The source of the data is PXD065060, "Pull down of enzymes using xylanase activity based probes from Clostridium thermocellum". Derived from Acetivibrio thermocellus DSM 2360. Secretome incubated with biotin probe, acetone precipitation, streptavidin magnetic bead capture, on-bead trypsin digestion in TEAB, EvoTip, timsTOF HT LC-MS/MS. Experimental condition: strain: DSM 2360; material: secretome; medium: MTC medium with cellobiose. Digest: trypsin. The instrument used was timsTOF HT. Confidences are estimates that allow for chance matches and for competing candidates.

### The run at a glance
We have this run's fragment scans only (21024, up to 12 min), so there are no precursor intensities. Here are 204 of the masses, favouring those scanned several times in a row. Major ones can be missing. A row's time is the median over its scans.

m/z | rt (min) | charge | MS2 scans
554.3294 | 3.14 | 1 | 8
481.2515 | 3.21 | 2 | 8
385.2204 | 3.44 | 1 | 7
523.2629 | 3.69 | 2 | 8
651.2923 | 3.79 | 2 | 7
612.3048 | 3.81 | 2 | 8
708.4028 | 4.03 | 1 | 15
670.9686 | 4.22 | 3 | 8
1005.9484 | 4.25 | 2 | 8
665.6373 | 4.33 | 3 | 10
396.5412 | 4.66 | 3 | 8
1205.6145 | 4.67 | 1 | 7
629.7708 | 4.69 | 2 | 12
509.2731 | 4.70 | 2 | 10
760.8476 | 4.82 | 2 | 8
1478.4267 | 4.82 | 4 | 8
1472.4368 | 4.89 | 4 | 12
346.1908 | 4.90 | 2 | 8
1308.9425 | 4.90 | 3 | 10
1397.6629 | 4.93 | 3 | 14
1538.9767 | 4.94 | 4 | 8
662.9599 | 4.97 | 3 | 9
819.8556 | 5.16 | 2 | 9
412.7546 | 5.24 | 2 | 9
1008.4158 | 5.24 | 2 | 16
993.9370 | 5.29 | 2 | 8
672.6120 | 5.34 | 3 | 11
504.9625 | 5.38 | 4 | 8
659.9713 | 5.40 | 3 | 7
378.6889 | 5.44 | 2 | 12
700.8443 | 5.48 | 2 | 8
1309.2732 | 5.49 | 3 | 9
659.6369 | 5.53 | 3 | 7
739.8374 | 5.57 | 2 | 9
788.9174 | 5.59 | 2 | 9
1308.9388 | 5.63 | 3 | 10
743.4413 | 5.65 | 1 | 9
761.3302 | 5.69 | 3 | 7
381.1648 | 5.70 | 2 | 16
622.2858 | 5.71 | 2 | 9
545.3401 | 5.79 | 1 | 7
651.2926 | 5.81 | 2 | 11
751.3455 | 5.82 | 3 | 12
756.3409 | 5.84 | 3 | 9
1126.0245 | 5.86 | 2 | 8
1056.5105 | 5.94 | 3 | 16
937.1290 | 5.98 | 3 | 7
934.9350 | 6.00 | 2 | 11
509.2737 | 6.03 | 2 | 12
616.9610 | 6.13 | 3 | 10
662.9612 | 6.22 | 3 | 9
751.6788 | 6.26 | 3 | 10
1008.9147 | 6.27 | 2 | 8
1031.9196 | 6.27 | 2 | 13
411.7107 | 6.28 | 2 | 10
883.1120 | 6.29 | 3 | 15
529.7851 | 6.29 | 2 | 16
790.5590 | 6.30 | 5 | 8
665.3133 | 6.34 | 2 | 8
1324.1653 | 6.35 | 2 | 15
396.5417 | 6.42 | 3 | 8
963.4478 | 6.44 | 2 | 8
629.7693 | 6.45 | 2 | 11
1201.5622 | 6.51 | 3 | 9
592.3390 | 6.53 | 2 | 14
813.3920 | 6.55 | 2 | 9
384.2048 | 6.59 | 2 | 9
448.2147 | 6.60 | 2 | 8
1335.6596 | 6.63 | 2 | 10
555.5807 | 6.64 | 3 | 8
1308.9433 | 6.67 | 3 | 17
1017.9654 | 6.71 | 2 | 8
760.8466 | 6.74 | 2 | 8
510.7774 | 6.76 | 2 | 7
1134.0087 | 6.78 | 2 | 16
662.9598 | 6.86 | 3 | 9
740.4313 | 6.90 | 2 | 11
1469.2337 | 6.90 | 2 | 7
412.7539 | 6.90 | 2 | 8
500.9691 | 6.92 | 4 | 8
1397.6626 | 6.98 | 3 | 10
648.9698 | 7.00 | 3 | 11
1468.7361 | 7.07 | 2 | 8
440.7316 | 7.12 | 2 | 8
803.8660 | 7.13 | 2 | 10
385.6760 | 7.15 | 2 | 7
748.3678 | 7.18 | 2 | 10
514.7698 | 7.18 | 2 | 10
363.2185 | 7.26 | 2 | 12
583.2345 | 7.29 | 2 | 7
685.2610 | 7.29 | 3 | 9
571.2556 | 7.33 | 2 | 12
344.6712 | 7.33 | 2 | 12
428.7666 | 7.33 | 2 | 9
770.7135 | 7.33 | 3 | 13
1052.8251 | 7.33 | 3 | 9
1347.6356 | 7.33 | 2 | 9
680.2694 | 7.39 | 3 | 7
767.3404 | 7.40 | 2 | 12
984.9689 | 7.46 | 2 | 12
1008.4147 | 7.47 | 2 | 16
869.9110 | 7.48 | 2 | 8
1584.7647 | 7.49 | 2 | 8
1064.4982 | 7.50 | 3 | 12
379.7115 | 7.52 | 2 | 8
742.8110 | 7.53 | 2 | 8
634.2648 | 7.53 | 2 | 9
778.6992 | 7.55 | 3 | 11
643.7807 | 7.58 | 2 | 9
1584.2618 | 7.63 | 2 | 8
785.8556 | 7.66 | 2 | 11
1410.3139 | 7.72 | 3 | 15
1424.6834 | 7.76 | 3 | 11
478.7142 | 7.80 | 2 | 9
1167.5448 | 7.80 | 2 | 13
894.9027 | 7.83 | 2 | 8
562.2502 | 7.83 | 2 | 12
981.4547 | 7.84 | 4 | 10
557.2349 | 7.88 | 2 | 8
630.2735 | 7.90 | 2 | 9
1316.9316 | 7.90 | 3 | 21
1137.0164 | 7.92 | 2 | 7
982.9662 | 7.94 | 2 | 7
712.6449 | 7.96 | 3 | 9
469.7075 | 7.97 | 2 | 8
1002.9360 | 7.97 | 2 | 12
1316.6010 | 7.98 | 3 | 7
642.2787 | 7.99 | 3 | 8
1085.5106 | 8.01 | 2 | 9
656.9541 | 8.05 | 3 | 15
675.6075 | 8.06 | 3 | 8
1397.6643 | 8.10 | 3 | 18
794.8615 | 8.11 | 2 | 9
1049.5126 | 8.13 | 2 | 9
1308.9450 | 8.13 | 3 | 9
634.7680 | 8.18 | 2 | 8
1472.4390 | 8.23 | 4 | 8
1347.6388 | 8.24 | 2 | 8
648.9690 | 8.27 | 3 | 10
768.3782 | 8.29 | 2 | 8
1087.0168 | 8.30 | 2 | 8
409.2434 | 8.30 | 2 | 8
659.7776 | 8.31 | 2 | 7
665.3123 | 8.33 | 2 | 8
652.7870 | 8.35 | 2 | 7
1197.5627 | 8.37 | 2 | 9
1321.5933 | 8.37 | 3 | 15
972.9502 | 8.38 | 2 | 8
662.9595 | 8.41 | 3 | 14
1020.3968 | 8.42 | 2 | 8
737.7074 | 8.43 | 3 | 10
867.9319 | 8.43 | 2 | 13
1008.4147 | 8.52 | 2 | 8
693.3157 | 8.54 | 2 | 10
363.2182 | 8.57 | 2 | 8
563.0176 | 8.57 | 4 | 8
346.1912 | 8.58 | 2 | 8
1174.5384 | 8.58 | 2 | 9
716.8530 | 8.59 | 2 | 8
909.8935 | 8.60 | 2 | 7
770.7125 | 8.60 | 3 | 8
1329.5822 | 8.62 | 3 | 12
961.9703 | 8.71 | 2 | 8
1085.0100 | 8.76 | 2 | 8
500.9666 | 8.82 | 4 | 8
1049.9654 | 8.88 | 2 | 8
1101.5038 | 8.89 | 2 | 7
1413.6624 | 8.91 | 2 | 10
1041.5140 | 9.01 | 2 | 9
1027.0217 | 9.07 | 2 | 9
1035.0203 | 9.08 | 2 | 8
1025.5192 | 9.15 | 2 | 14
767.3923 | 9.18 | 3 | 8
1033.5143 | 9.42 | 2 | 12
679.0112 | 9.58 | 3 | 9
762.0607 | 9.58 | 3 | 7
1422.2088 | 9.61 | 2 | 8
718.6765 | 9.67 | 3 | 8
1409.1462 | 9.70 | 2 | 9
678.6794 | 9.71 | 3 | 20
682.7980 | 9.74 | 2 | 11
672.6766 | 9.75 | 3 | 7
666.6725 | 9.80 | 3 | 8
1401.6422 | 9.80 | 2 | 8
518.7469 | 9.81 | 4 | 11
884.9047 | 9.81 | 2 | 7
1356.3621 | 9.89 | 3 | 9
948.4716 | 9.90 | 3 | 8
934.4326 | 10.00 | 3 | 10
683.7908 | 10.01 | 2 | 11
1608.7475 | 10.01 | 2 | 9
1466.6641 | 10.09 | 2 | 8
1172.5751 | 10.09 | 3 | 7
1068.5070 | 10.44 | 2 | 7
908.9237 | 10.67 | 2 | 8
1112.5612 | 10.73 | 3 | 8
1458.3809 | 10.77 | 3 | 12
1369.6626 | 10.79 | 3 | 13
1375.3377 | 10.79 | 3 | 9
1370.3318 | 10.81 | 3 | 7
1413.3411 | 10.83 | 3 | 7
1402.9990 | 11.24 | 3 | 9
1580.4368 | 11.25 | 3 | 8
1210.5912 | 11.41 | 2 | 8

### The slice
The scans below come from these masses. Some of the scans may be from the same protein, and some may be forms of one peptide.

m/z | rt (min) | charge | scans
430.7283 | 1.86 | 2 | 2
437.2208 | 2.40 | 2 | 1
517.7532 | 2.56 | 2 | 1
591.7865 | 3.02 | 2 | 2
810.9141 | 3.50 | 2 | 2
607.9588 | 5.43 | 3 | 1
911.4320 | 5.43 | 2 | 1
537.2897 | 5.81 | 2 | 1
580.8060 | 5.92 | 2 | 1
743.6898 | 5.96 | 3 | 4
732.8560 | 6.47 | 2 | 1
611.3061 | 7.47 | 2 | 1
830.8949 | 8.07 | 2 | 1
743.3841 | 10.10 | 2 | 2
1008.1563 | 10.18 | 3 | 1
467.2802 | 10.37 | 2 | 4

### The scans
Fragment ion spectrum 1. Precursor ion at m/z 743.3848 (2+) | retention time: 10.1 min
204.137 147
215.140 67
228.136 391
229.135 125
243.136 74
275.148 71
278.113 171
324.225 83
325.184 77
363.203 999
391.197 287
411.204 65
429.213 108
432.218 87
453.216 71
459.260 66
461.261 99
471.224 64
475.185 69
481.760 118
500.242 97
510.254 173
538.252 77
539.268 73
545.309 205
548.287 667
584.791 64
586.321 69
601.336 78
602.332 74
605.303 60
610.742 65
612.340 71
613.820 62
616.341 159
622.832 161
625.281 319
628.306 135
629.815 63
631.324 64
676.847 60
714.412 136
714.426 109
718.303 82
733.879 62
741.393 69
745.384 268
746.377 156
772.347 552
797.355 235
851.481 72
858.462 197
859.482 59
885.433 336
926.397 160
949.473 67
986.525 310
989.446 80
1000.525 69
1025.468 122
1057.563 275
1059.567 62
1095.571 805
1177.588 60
Suggested sequence: ELWAQLEALEQR
Est. probability: 0.99
Source protein: Phosphoenolpyruvate carboxykinase [GTP] (pckG, A3DJE3)
What each peak is: 432.22 [y3], 545.31 [y4], 616.34 [y5], 745.38 [y6], 858.46 [y7], 986.53 [y8], 1057.56 [y9], 243.14 [b2], 429.21 [b3], 628.31 [b5], 741.39 [b6], 613.82 [y10-NH3²⁺], 411.20 [b3-H2O], 215.14 [a2]

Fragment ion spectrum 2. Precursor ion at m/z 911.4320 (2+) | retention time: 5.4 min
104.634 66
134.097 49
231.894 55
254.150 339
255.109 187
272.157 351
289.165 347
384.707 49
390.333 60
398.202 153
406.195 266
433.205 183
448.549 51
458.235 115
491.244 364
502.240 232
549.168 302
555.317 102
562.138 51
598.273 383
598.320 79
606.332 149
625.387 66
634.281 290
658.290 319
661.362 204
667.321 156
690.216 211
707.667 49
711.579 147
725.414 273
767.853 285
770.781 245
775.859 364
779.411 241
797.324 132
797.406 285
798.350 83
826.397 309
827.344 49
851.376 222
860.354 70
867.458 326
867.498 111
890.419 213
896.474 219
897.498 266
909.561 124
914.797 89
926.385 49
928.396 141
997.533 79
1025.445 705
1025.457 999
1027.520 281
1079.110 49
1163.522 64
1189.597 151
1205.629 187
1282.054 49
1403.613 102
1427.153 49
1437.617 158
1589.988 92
Suggested sequence: GITISTSHVEYETDNR
Est. probability: 0.90
Source protein: Elongation factor Tu (tuf, A3DJ00)
What each peak is: 289.17 [y2], 634.28 [y5], 926.39 [y7], 1025.46 [y8], 1437.62 [y12], 775.86 [y13²⁺], 826.40 [y14²⁺], 272.16 [b3], 797.41 [b8], 896.47 [b9], 254.15 [b3-H2O], 555.32 [b6-H2O], 779.41 [b8-H2O]

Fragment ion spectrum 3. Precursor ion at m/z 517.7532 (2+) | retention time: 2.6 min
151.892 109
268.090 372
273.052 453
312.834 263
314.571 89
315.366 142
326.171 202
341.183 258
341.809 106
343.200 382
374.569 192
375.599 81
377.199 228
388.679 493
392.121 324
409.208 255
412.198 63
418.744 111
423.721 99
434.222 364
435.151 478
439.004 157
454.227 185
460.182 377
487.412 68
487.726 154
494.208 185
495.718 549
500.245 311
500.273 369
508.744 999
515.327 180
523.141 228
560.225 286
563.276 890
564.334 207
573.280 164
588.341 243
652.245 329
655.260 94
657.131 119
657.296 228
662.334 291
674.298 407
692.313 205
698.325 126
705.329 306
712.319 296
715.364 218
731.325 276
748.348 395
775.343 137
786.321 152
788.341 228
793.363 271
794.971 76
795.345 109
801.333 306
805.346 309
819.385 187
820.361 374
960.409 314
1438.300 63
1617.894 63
Suggested sequence: QLTEEEASK
Est. probability: 0.99
Source protein: PpiC-type peptidyl-prolyl cis-trans isomerase (Cthe_0555, A3DCW2)
What each peak is: 434.22 [y4], 563.28 [y5], 692.31 [y6], 793.36 [y7], 343.20 [b3], 674.30 [y6-H2O], 775.34 [y7-H2O], 388.68 [y7-NH3²⁺], 326.17 [b3-NH3], 454.23 [b4-H2O], 712.32 [b6-H2O], 508.74 [p-H2O²⁺]

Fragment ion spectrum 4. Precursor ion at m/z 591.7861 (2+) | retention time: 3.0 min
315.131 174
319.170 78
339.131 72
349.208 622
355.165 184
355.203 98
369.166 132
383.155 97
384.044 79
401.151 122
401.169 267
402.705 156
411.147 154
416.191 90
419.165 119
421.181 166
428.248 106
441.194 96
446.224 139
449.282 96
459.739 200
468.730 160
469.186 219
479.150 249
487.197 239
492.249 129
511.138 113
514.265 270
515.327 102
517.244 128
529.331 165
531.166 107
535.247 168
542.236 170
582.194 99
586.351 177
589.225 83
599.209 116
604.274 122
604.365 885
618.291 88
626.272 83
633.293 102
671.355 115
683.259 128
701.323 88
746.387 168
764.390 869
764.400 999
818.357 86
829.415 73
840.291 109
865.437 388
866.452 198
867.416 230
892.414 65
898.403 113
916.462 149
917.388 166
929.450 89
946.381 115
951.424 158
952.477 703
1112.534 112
Suggested sequence: ETSTC(+57.02)GVVTTK
Est. probability: 0.99
Source protein: Endoglucanase G (celG, Q05332)
What each peak is: 349.21 [y3], 604.37 [y6], 764.40 [y7], 865.44 [y8], 952.48 [y9], 529.33 [y5-H2O], 586.35 [y6-H2O], 746.39 [y7-H2O], 401.17 [b4-H2O]

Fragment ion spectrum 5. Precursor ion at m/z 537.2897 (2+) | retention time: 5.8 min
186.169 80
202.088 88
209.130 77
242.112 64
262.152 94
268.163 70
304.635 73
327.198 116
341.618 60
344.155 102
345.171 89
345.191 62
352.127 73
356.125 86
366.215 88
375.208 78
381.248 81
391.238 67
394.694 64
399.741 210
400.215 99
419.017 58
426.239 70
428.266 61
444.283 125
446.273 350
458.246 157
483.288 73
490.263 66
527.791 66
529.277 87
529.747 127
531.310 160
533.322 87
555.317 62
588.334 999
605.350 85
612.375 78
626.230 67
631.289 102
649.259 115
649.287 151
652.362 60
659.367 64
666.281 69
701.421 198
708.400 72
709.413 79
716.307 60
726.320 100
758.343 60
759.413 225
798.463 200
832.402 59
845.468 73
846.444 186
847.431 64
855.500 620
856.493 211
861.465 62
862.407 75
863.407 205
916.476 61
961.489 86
Suggested sequence: SMGPIGSPISK
Est. probability: 0.99
Source protein: Phosphoenolpyruvate carboxykinase [GTP] (pckG, A3DJE3)
What each peak is: 444.28 [y4], 531.31 [y5], 588.33 [y6], 701.42 [y7], 798.46 [y8], 399.74 [y8²⁺], 855.50 [y9], 242.11 [internal GSP]

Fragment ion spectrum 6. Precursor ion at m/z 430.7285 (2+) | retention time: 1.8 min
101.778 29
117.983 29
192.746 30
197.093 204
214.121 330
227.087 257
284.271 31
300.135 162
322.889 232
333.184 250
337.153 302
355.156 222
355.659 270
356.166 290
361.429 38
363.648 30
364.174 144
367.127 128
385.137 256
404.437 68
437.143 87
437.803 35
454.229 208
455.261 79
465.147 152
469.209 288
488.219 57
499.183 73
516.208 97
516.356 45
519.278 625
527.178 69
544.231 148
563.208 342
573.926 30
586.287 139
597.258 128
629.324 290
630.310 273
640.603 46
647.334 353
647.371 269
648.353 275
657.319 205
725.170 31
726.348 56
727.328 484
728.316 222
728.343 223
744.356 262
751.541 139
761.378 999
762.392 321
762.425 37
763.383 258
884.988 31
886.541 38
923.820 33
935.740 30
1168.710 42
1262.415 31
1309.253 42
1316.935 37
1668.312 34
Suggested sequence: VNQGDTVK
Est. probability: 0.90
Source protein: Biotin/lipoyl attachment domain-containing protein (Cthe_0700, A3DDA6)
What each peak is: 519.28 [y5], 647.33 [y6], 761.38 [y7], 214.12 [b2], 629.32 [y6-H2O], 630.31 [y6-NH3], 744.36 [y7-NH3], 197.09 [b2-NH3], 597.26 [b6-H2O]

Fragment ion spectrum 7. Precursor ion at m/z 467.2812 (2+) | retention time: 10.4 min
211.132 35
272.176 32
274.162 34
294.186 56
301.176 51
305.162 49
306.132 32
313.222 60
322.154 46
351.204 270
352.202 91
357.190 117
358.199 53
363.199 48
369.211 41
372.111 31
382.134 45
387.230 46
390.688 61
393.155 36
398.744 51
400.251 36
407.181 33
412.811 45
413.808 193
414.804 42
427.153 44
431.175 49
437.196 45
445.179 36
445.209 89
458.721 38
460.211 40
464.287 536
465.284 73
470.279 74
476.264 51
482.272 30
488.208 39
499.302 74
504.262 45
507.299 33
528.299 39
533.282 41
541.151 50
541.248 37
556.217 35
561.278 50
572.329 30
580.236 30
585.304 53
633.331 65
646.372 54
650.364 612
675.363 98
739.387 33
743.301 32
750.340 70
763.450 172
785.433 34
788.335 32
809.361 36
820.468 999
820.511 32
Suggested sequence: IGLWIGFK
Est. probability: 0.99
Source protein: Iron-containing alcohol dehydrogenase (Cthe_0394, A3DCF3)
What each peak is: 294.19 [y2], 351.20 [y3], 464.29 [y4], 650.36 [y5], 763.45 [y6], 820.47 [y7], 470.28 [b4], 633.33 [y5-NH3], 357.19 [internal GLW], 504.26 [internal WIGF]

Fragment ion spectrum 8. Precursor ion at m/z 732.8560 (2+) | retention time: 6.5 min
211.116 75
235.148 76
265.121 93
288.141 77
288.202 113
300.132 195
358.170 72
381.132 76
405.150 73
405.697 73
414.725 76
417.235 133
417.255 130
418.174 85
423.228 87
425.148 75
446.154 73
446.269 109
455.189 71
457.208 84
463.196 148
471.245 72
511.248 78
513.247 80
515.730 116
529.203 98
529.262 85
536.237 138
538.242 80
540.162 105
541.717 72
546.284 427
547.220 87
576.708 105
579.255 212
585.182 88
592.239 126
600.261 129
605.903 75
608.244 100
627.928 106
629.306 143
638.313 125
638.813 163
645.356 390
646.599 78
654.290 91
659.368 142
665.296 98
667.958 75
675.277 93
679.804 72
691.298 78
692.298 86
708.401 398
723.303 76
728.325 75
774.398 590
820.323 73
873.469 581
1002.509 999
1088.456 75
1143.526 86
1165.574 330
Suggested sequence: GNQYEVEVEEIR
Est. probability: 0.99
Source protein: Biotin/lipoyl attachment domain-containing protein (Cthe_0700, A3DDA6)
What each peak is: 288.20 [y2], 546.28 [y4], 645.36 [y5], 774.40 [y6], 873.47 [y7], 1002.51 [y8], 1165.57 [y9], 300.13 [b3], 463.20 [b4], 592.24 [b5], 691.30 [b6], 529.26 [y4-NH3], 638.31 [y10-H2O²⁺], 638.81 [y10-NH3²⁺], 471.25 [internal VEEI]

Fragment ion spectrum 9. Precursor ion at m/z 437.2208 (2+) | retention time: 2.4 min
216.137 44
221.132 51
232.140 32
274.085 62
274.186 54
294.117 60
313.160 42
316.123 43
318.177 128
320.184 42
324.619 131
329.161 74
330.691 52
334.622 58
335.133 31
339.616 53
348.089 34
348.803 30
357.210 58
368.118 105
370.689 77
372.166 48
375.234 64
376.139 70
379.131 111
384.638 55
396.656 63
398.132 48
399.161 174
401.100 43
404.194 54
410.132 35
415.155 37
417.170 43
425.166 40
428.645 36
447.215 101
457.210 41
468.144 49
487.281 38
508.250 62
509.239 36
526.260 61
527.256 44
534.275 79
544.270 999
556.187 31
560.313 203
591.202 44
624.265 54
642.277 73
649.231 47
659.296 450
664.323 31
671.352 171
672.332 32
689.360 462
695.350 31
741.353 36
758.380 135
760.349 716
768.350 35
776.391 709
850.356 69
Suggested sequence: ITDPEGNK
Est. probability: 0.99
Source protein: Phosphoenolpyruvate carboxykinase [GTP] (pckG, A3DJE3)
What each peak is: 318.18 [y3], 447.22 [y4], 544.27 [y5], 659.30 [y6], 760.35 [y7], 526.26 [y5-H2O], 527.26 [y5-NH3], 642.28 [y6-NH3], 372.17 [y7-NH3²⁺]

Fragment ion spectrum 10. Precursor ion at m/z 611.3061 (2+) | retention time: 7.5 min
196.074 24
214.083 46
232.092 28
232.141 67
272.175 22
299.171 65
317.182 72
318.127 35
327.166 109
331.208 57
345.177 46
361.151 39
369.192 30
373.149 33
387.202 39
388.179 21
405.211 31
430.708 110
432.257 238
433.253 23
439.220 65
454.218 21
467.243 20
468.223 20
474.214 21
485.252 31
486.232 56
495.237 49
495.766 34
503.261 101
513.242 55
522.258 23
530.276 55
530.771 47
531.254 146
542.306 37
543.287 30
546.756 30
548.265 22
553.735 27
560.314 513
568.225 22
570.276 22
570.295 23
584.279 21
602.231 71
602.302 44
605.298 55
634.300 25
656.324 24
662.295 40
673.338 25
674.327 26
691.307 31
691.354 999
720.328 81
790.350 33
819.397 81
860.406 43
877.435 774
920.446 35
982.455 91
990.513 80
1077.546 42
Suggested sequence: GSSIVTEWNTK
Est. probability: 0.98
Source protein: Dockerin type 1 (Cthe_2038, A3DH18)
What each peak is: 877.44 [y7], 439.22 [y7²⁺], 990.51 [y8], 495.77 [y8²⁺], 1077.55 [y9], 232.09 [b3], 345.18 [b4], 674.33 [b7], 860.41 [b8], 530.28 [y4-H2O], 531.25 [y4-NH3], 430.71 [y7-NH3²⁺], 530.77 [y9-NH3²⁺], 214.08 [b3-H2O], 327.17 [b4-H2O], 656.32 [b7-H2O], 602.30 [p-H2O²⁺]

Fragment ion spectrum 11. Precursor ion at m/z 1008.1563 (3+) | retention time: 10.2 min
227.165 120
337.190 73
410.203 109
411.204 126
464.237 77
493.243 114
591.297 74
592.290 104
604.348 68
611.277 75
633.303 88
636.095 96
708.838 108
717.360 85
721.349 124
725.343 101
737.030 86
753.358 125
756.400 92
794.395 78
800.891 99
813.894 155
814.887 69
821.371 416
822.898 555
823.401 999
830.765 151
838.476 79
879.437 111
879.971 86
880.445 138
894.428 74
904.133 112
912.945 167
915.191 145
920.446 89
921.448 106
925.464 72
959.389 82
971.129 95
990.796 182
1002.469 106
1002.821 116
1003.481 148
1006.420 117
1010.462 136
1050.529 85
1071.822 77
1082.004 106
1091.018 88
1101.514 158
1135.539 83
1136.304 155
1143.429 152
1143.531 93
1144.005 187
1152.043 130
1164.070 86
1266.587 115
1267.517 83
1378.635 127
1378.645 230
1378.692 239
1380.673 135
Suggested sequence: EN(-17.03)GVEVVHFDGVIPNPTTDVVTEGANMAK
Est. probability: 0.35
Could also be: something else, probability 0.65
Source protein: Iron-containing alcohol dehydrogenase (Cthe_0394, A3DCF3), if the peptide is right
What each peak is: 591.30 [y6], 821.37 [y8], 920.45 [y9], 717.36 [y14²⁺], 822.90 [y16²⁺], 879.44 [y17²⁺], 611.28 [b6], 633.30 [b12²⁺], 1378.65 [b13], 894.43 [b17²⁺], 1002.47 [b19²⁺], 1152.04 [b22²⁺], 708.84 [y14-NH3²⁺], 813.89 [y16-H2O²⁺], 1143.53 [b22-NH3²⁺], 410.20 [internal PNPT], 823.40 [y16²⁺ 13C]

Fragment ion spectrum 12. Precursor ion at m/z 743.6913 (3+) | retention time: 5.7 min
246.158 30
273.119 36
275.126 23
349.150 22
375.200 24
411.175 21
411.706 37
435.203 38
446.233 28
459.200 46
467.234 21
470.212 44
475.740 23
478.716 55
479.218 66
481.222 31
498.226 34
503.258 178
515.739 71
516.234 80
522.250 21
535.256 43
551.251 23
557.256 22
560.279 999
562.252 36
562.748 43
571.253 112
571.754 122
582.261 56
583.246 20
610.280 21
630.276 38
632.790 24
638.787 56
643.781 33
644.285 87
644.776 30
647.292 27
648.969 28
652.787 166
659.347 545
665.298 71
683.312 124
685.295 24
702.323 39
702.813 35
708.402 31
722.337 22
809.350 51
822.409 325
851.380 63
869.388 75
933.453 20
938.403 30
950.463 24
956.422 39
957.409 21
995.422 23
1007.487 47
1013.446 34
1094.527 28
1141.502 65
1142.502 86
Suggested sequence: no reliable match

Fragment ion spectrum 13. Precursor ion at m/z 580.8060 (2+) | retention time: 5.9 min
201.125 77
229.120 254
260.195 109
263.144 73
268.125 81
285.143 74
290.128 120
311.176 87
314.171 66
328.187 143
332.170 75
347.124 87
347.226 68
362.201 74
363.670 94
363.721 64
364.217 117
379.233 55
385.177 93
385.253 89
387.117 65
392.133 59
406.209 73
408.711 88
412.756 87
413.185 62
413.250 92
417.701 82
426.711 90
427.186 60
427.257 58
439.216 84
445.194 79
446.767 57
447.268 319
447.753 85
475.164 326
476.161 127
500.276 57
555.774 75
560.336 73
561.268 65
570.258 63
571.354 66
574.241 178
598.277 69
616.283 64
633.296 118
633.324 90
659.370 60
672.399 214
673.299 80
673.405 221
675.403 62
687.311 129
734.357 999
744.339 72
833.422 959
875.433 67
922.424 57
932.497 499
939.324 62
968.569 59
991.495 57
Suggested sequence: DIVVTDEEIK
Est. probability: 0.90
Source protein: PpiC-type peptidyl-prolyl cis-trans isomerase (Cthe_0555, A3DCW2)
What each peak is: 260.20 [y2], 734.36 [y6], 833.42 [y7], 932.50 [y8], 229.12 [b2], 328.19 [b3], 427.26 [b4], 500.28 [y4-H2O], 616.28 [y5-NH3], 201.13 [a2], 445.19 [internal VTDE], 475.16 [internal TDEE]

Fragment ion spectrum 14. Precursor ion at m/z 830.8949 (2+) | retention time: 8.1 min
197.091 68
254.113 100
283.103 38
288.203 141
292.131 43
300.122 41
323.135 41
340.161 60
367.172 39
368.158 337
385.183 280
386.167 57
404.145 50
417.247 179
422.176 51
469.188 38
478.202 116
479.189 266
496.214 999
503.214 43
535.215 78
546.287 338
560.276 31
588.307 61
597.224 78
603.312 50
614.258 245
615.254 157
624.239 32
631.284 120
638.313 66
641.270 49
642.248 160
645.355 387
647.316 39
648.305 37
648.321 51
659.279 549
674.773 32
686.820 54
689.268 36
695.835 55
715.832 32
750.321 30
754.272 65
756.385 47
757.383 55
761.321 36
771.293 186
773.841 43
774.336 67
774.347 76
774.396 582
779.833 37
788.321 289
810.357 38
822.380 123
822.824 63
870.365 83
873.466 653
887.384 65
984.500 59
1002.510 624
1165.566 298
Suggested sequence: VN(-17.03)GNQYEVEVEEIR
Est. probability: 0.45
Could also be: VNGNQ(-17.03)YEVEVEEIR, probability 0.25; something else, probability 0.30
The fragments leave the site open.
Source protein: Biotin/lipoyl attachment domain-containing protein (Cthe_0700, A3DDA6), if the peptide is right
What each peak is, taking the likeliest candidate: 288.20 [y2], 417.25 [y3], 546.29 [y4], 645.36 [y5], 774.40 [y6], 873.47 [y7], 1002.51 [y8], 1165.57 [y9], 647.32 [y10²⁺], 197.09 [b2], 254.11 [b3], 368.16 [b4], 496.21 [b5], 659.28 [b6], 788.32 [b7], 887.38 [b8], 756.39 [y6-H2O], 757.38 [y6-NH3], 984.50 [y8-H2O], 638.31 [y10-H2O²⁺], 695.84 [y11-NH3²⁺], 478.20 [b5-H2O], 479.19 [b5-NH3], 641.27 [b6-H2O], 642.25 [b6-NH3], 771.29 [b7-NH3], 870.37 [b8-NH3], 340.16 [a4], 631.28 [a6], 822.38 [p-NH3²⁺], 292.13 [internal QY], 535.22 [internal NQYE]

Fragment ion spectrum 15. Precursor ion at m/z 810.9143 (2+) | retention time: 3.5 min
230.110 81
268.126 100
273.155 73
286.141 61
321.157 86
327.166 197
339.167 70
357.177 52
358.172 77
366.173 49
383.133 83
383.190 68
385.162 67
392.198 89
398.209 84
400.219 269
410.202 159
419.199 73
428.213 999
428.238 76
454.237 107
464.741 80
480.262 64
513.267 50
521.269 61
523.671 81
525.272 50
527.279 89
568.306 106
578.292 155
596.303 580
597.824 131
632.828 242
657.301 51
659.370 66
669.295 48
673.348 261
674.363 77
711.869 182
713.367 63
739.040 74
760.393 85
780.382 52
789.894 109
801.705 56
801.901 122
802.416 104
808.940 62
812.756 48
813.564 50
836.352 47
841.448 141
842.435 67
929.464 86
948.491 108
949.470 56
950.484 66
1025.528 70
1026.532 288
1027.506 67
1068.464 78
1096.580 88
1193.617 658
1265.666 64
Suggested sequence: TPSAAPAPSPAPAQETK
Est. probability: 0.99
Source protein: Biotin/lipoyl attachment domain-containing protein (Cthe_0700, A3DDA6)
What each peak is: 673.35 [y6], 841.45 [y8], 464.74 [y9²⁺], 1025.53 [y10], 513.27 [y10²⁺], 1096.58 [y11], 1193.62 [y12], 632.83 [y13²⁺], 711.87 [y15²⁺], 760.39 [y16²⁺], 286.14 [b3], 357.18 [b4], 428.21 [b5], 525.27 [b6], 596.30 [b7], 780.38 [b9], 948.49 [b11], 268.13 [b3-H2O], 339.17 [b4-H2O], 410.20 [b5-H2O], 578.29 [b7-H2O], 1027.51 [b12-H2O], 400.22 [a5], 568.31 [a7], 801.90 [p-H2O²⁺], 802.42 [p-NH3²⁺], 327.17 [internal PSAA], 521.27 [internal PAPSPA]

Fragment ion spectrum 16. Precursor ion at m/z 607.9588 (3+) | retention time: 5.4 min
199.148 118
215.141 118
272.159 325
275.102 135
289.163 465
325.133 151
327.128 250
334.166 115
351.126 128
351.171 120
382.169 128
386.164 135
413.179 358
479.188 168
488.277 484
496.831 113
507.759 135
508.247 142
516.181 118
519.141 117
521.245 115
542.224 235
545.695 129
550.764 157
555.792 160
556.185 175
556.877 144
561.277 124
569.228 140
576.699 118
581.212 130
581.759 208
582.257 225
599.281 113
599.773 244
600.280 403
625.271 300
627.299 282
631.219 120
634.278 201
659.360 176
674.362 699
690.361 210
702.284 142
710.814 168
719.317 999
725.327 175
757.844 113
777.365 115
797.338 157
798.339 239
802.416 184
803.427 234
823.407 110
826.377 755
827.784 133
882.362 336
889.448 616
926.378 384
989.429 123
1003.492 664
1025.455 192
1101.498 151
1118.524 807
Same neutral mass as scan 2, in a different charge state and at about the same time. The peaks in common include scan 2's b3, y2, y5, y7 and y8.
Suggested sequence: GITISTSHVEYETDNR
Est. probability: 0.99
Source protein: Elongation factor Tu (tuf, A3DJ00)
What each peak is: 289.16 [y2], 634.28 [y5], 797.34 [y6], 926.38 [y7], 1025.46 [y8], 581.76 [y9²⁺], 625.27 [y10²⁺], 719.32 [y12²⁺], 826.38 [y14²⁺], 272.16 [b3], 710.81 [y12-NH3²⁺], 413.18 [internal STSH], 582.26 [y9²⁺ 13C]

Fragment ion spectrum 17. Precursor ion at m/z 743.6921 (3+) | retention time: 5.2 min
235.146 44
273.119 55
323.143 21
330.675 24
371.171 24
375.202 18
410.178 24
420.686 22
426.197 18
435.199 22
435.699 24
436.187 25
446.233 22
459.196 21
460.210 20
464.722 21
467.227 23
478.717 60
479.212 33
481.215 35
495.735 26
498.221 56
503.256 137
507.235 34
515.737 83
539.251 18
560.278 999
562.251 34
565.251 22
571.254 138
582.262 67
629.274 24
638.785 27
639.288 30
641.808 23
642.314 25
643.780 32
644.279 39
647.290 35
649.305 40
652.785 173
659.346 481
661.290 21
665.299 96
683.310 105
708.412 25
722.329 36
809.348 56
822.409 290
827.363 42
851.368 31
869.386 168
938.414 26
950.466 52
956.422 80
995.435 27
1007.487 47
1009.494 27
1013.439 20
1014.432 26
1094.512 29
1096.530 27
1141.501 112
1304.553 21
Suggested sequence: no reliable match

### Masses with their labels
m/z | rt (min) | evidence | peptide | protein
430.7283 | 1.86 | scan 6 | VNQGDTVK | Biotin/lipoyl attachment domain-containing protein (A3DDA6)
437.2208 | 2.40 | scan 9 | ITDPEGNK | pckG
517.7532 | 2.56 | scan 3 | QLTEEEASK | PpiC-type peptidyl-prolyl cis-trans isomerase (A3DCW2)
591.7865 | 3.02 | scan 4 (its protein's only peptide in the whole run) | ETSTC(+57.02)GVVTTK | celG (rests on one peptide)
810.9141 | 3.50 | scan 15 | TPSAAPAPSPAPAQETK | Biotin/lipoyl attachment domain-containing protein (A3DDA6)
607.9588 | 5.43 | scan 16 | GITISTSHVEYETDNR | tuf
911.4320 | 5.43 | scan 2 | GITISTSHVEYETDNR | tuf
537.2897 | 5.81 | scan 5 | SMGPIGSPISK | pckG
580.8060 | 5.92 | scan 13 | DIVVTDEEIK | PpiC-type peptidyl-prolyl cis-trans isomerase (A3DCW2)
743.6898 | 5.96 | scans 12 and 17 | unlabelled | -
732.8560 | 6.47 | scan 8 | GNQYEVEVEEIR | Biotin/lipoyl attachment domain-containing protein (A3DDA6)
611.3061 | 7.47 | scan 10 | GSSIVTEWNTK | Dockerin type 1 (A3DH18)
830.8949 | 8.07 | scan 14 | VN(-17.03)GNQYEVEVEEIR (only a guess) | Biotin/lipoyl attachment domain-containing protein (A3DDA6), if the peptide is right
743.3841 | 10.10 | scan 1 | ELWAQLEALEQR | pckG
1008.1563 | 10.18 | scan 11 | EN(-17.03)GVEVVHFDGVIPNPTTDVVTEGANMAK (only a guess) | Iron-containing alcohol dehydrogenase (A3DCF3), if the peptide is right
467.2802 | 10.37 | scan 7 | IGLWIGFK | Iron-containing alcohol dehydrogenase (A3DCF3)

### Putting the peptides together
- Scans 1, 5 and 9: 3 peptides of Phosphoenolpyruvate carboxykinase [GTP] (pckG, A3DJE3). These scans cover residues 124-134, 250-257 and 588-599 of its 605 residues.
- Scans 3 and 13: 2 peptides of PpiC-type peptidyl-prolyl cis-trans isomerase (Cthe_0555, A3DCW2). These scans cover residues 47-55 and 205-214 of its 413 residues.
- Scans 6, 8 and 15: 3 peptides of Biotin/lipoyl attachment domain-containing protein (Cthe_0700, A3DDA6). These scans cover residues 10-21, 33-49 and 79-86 of its 132 residues. Scan 14 may belong here too.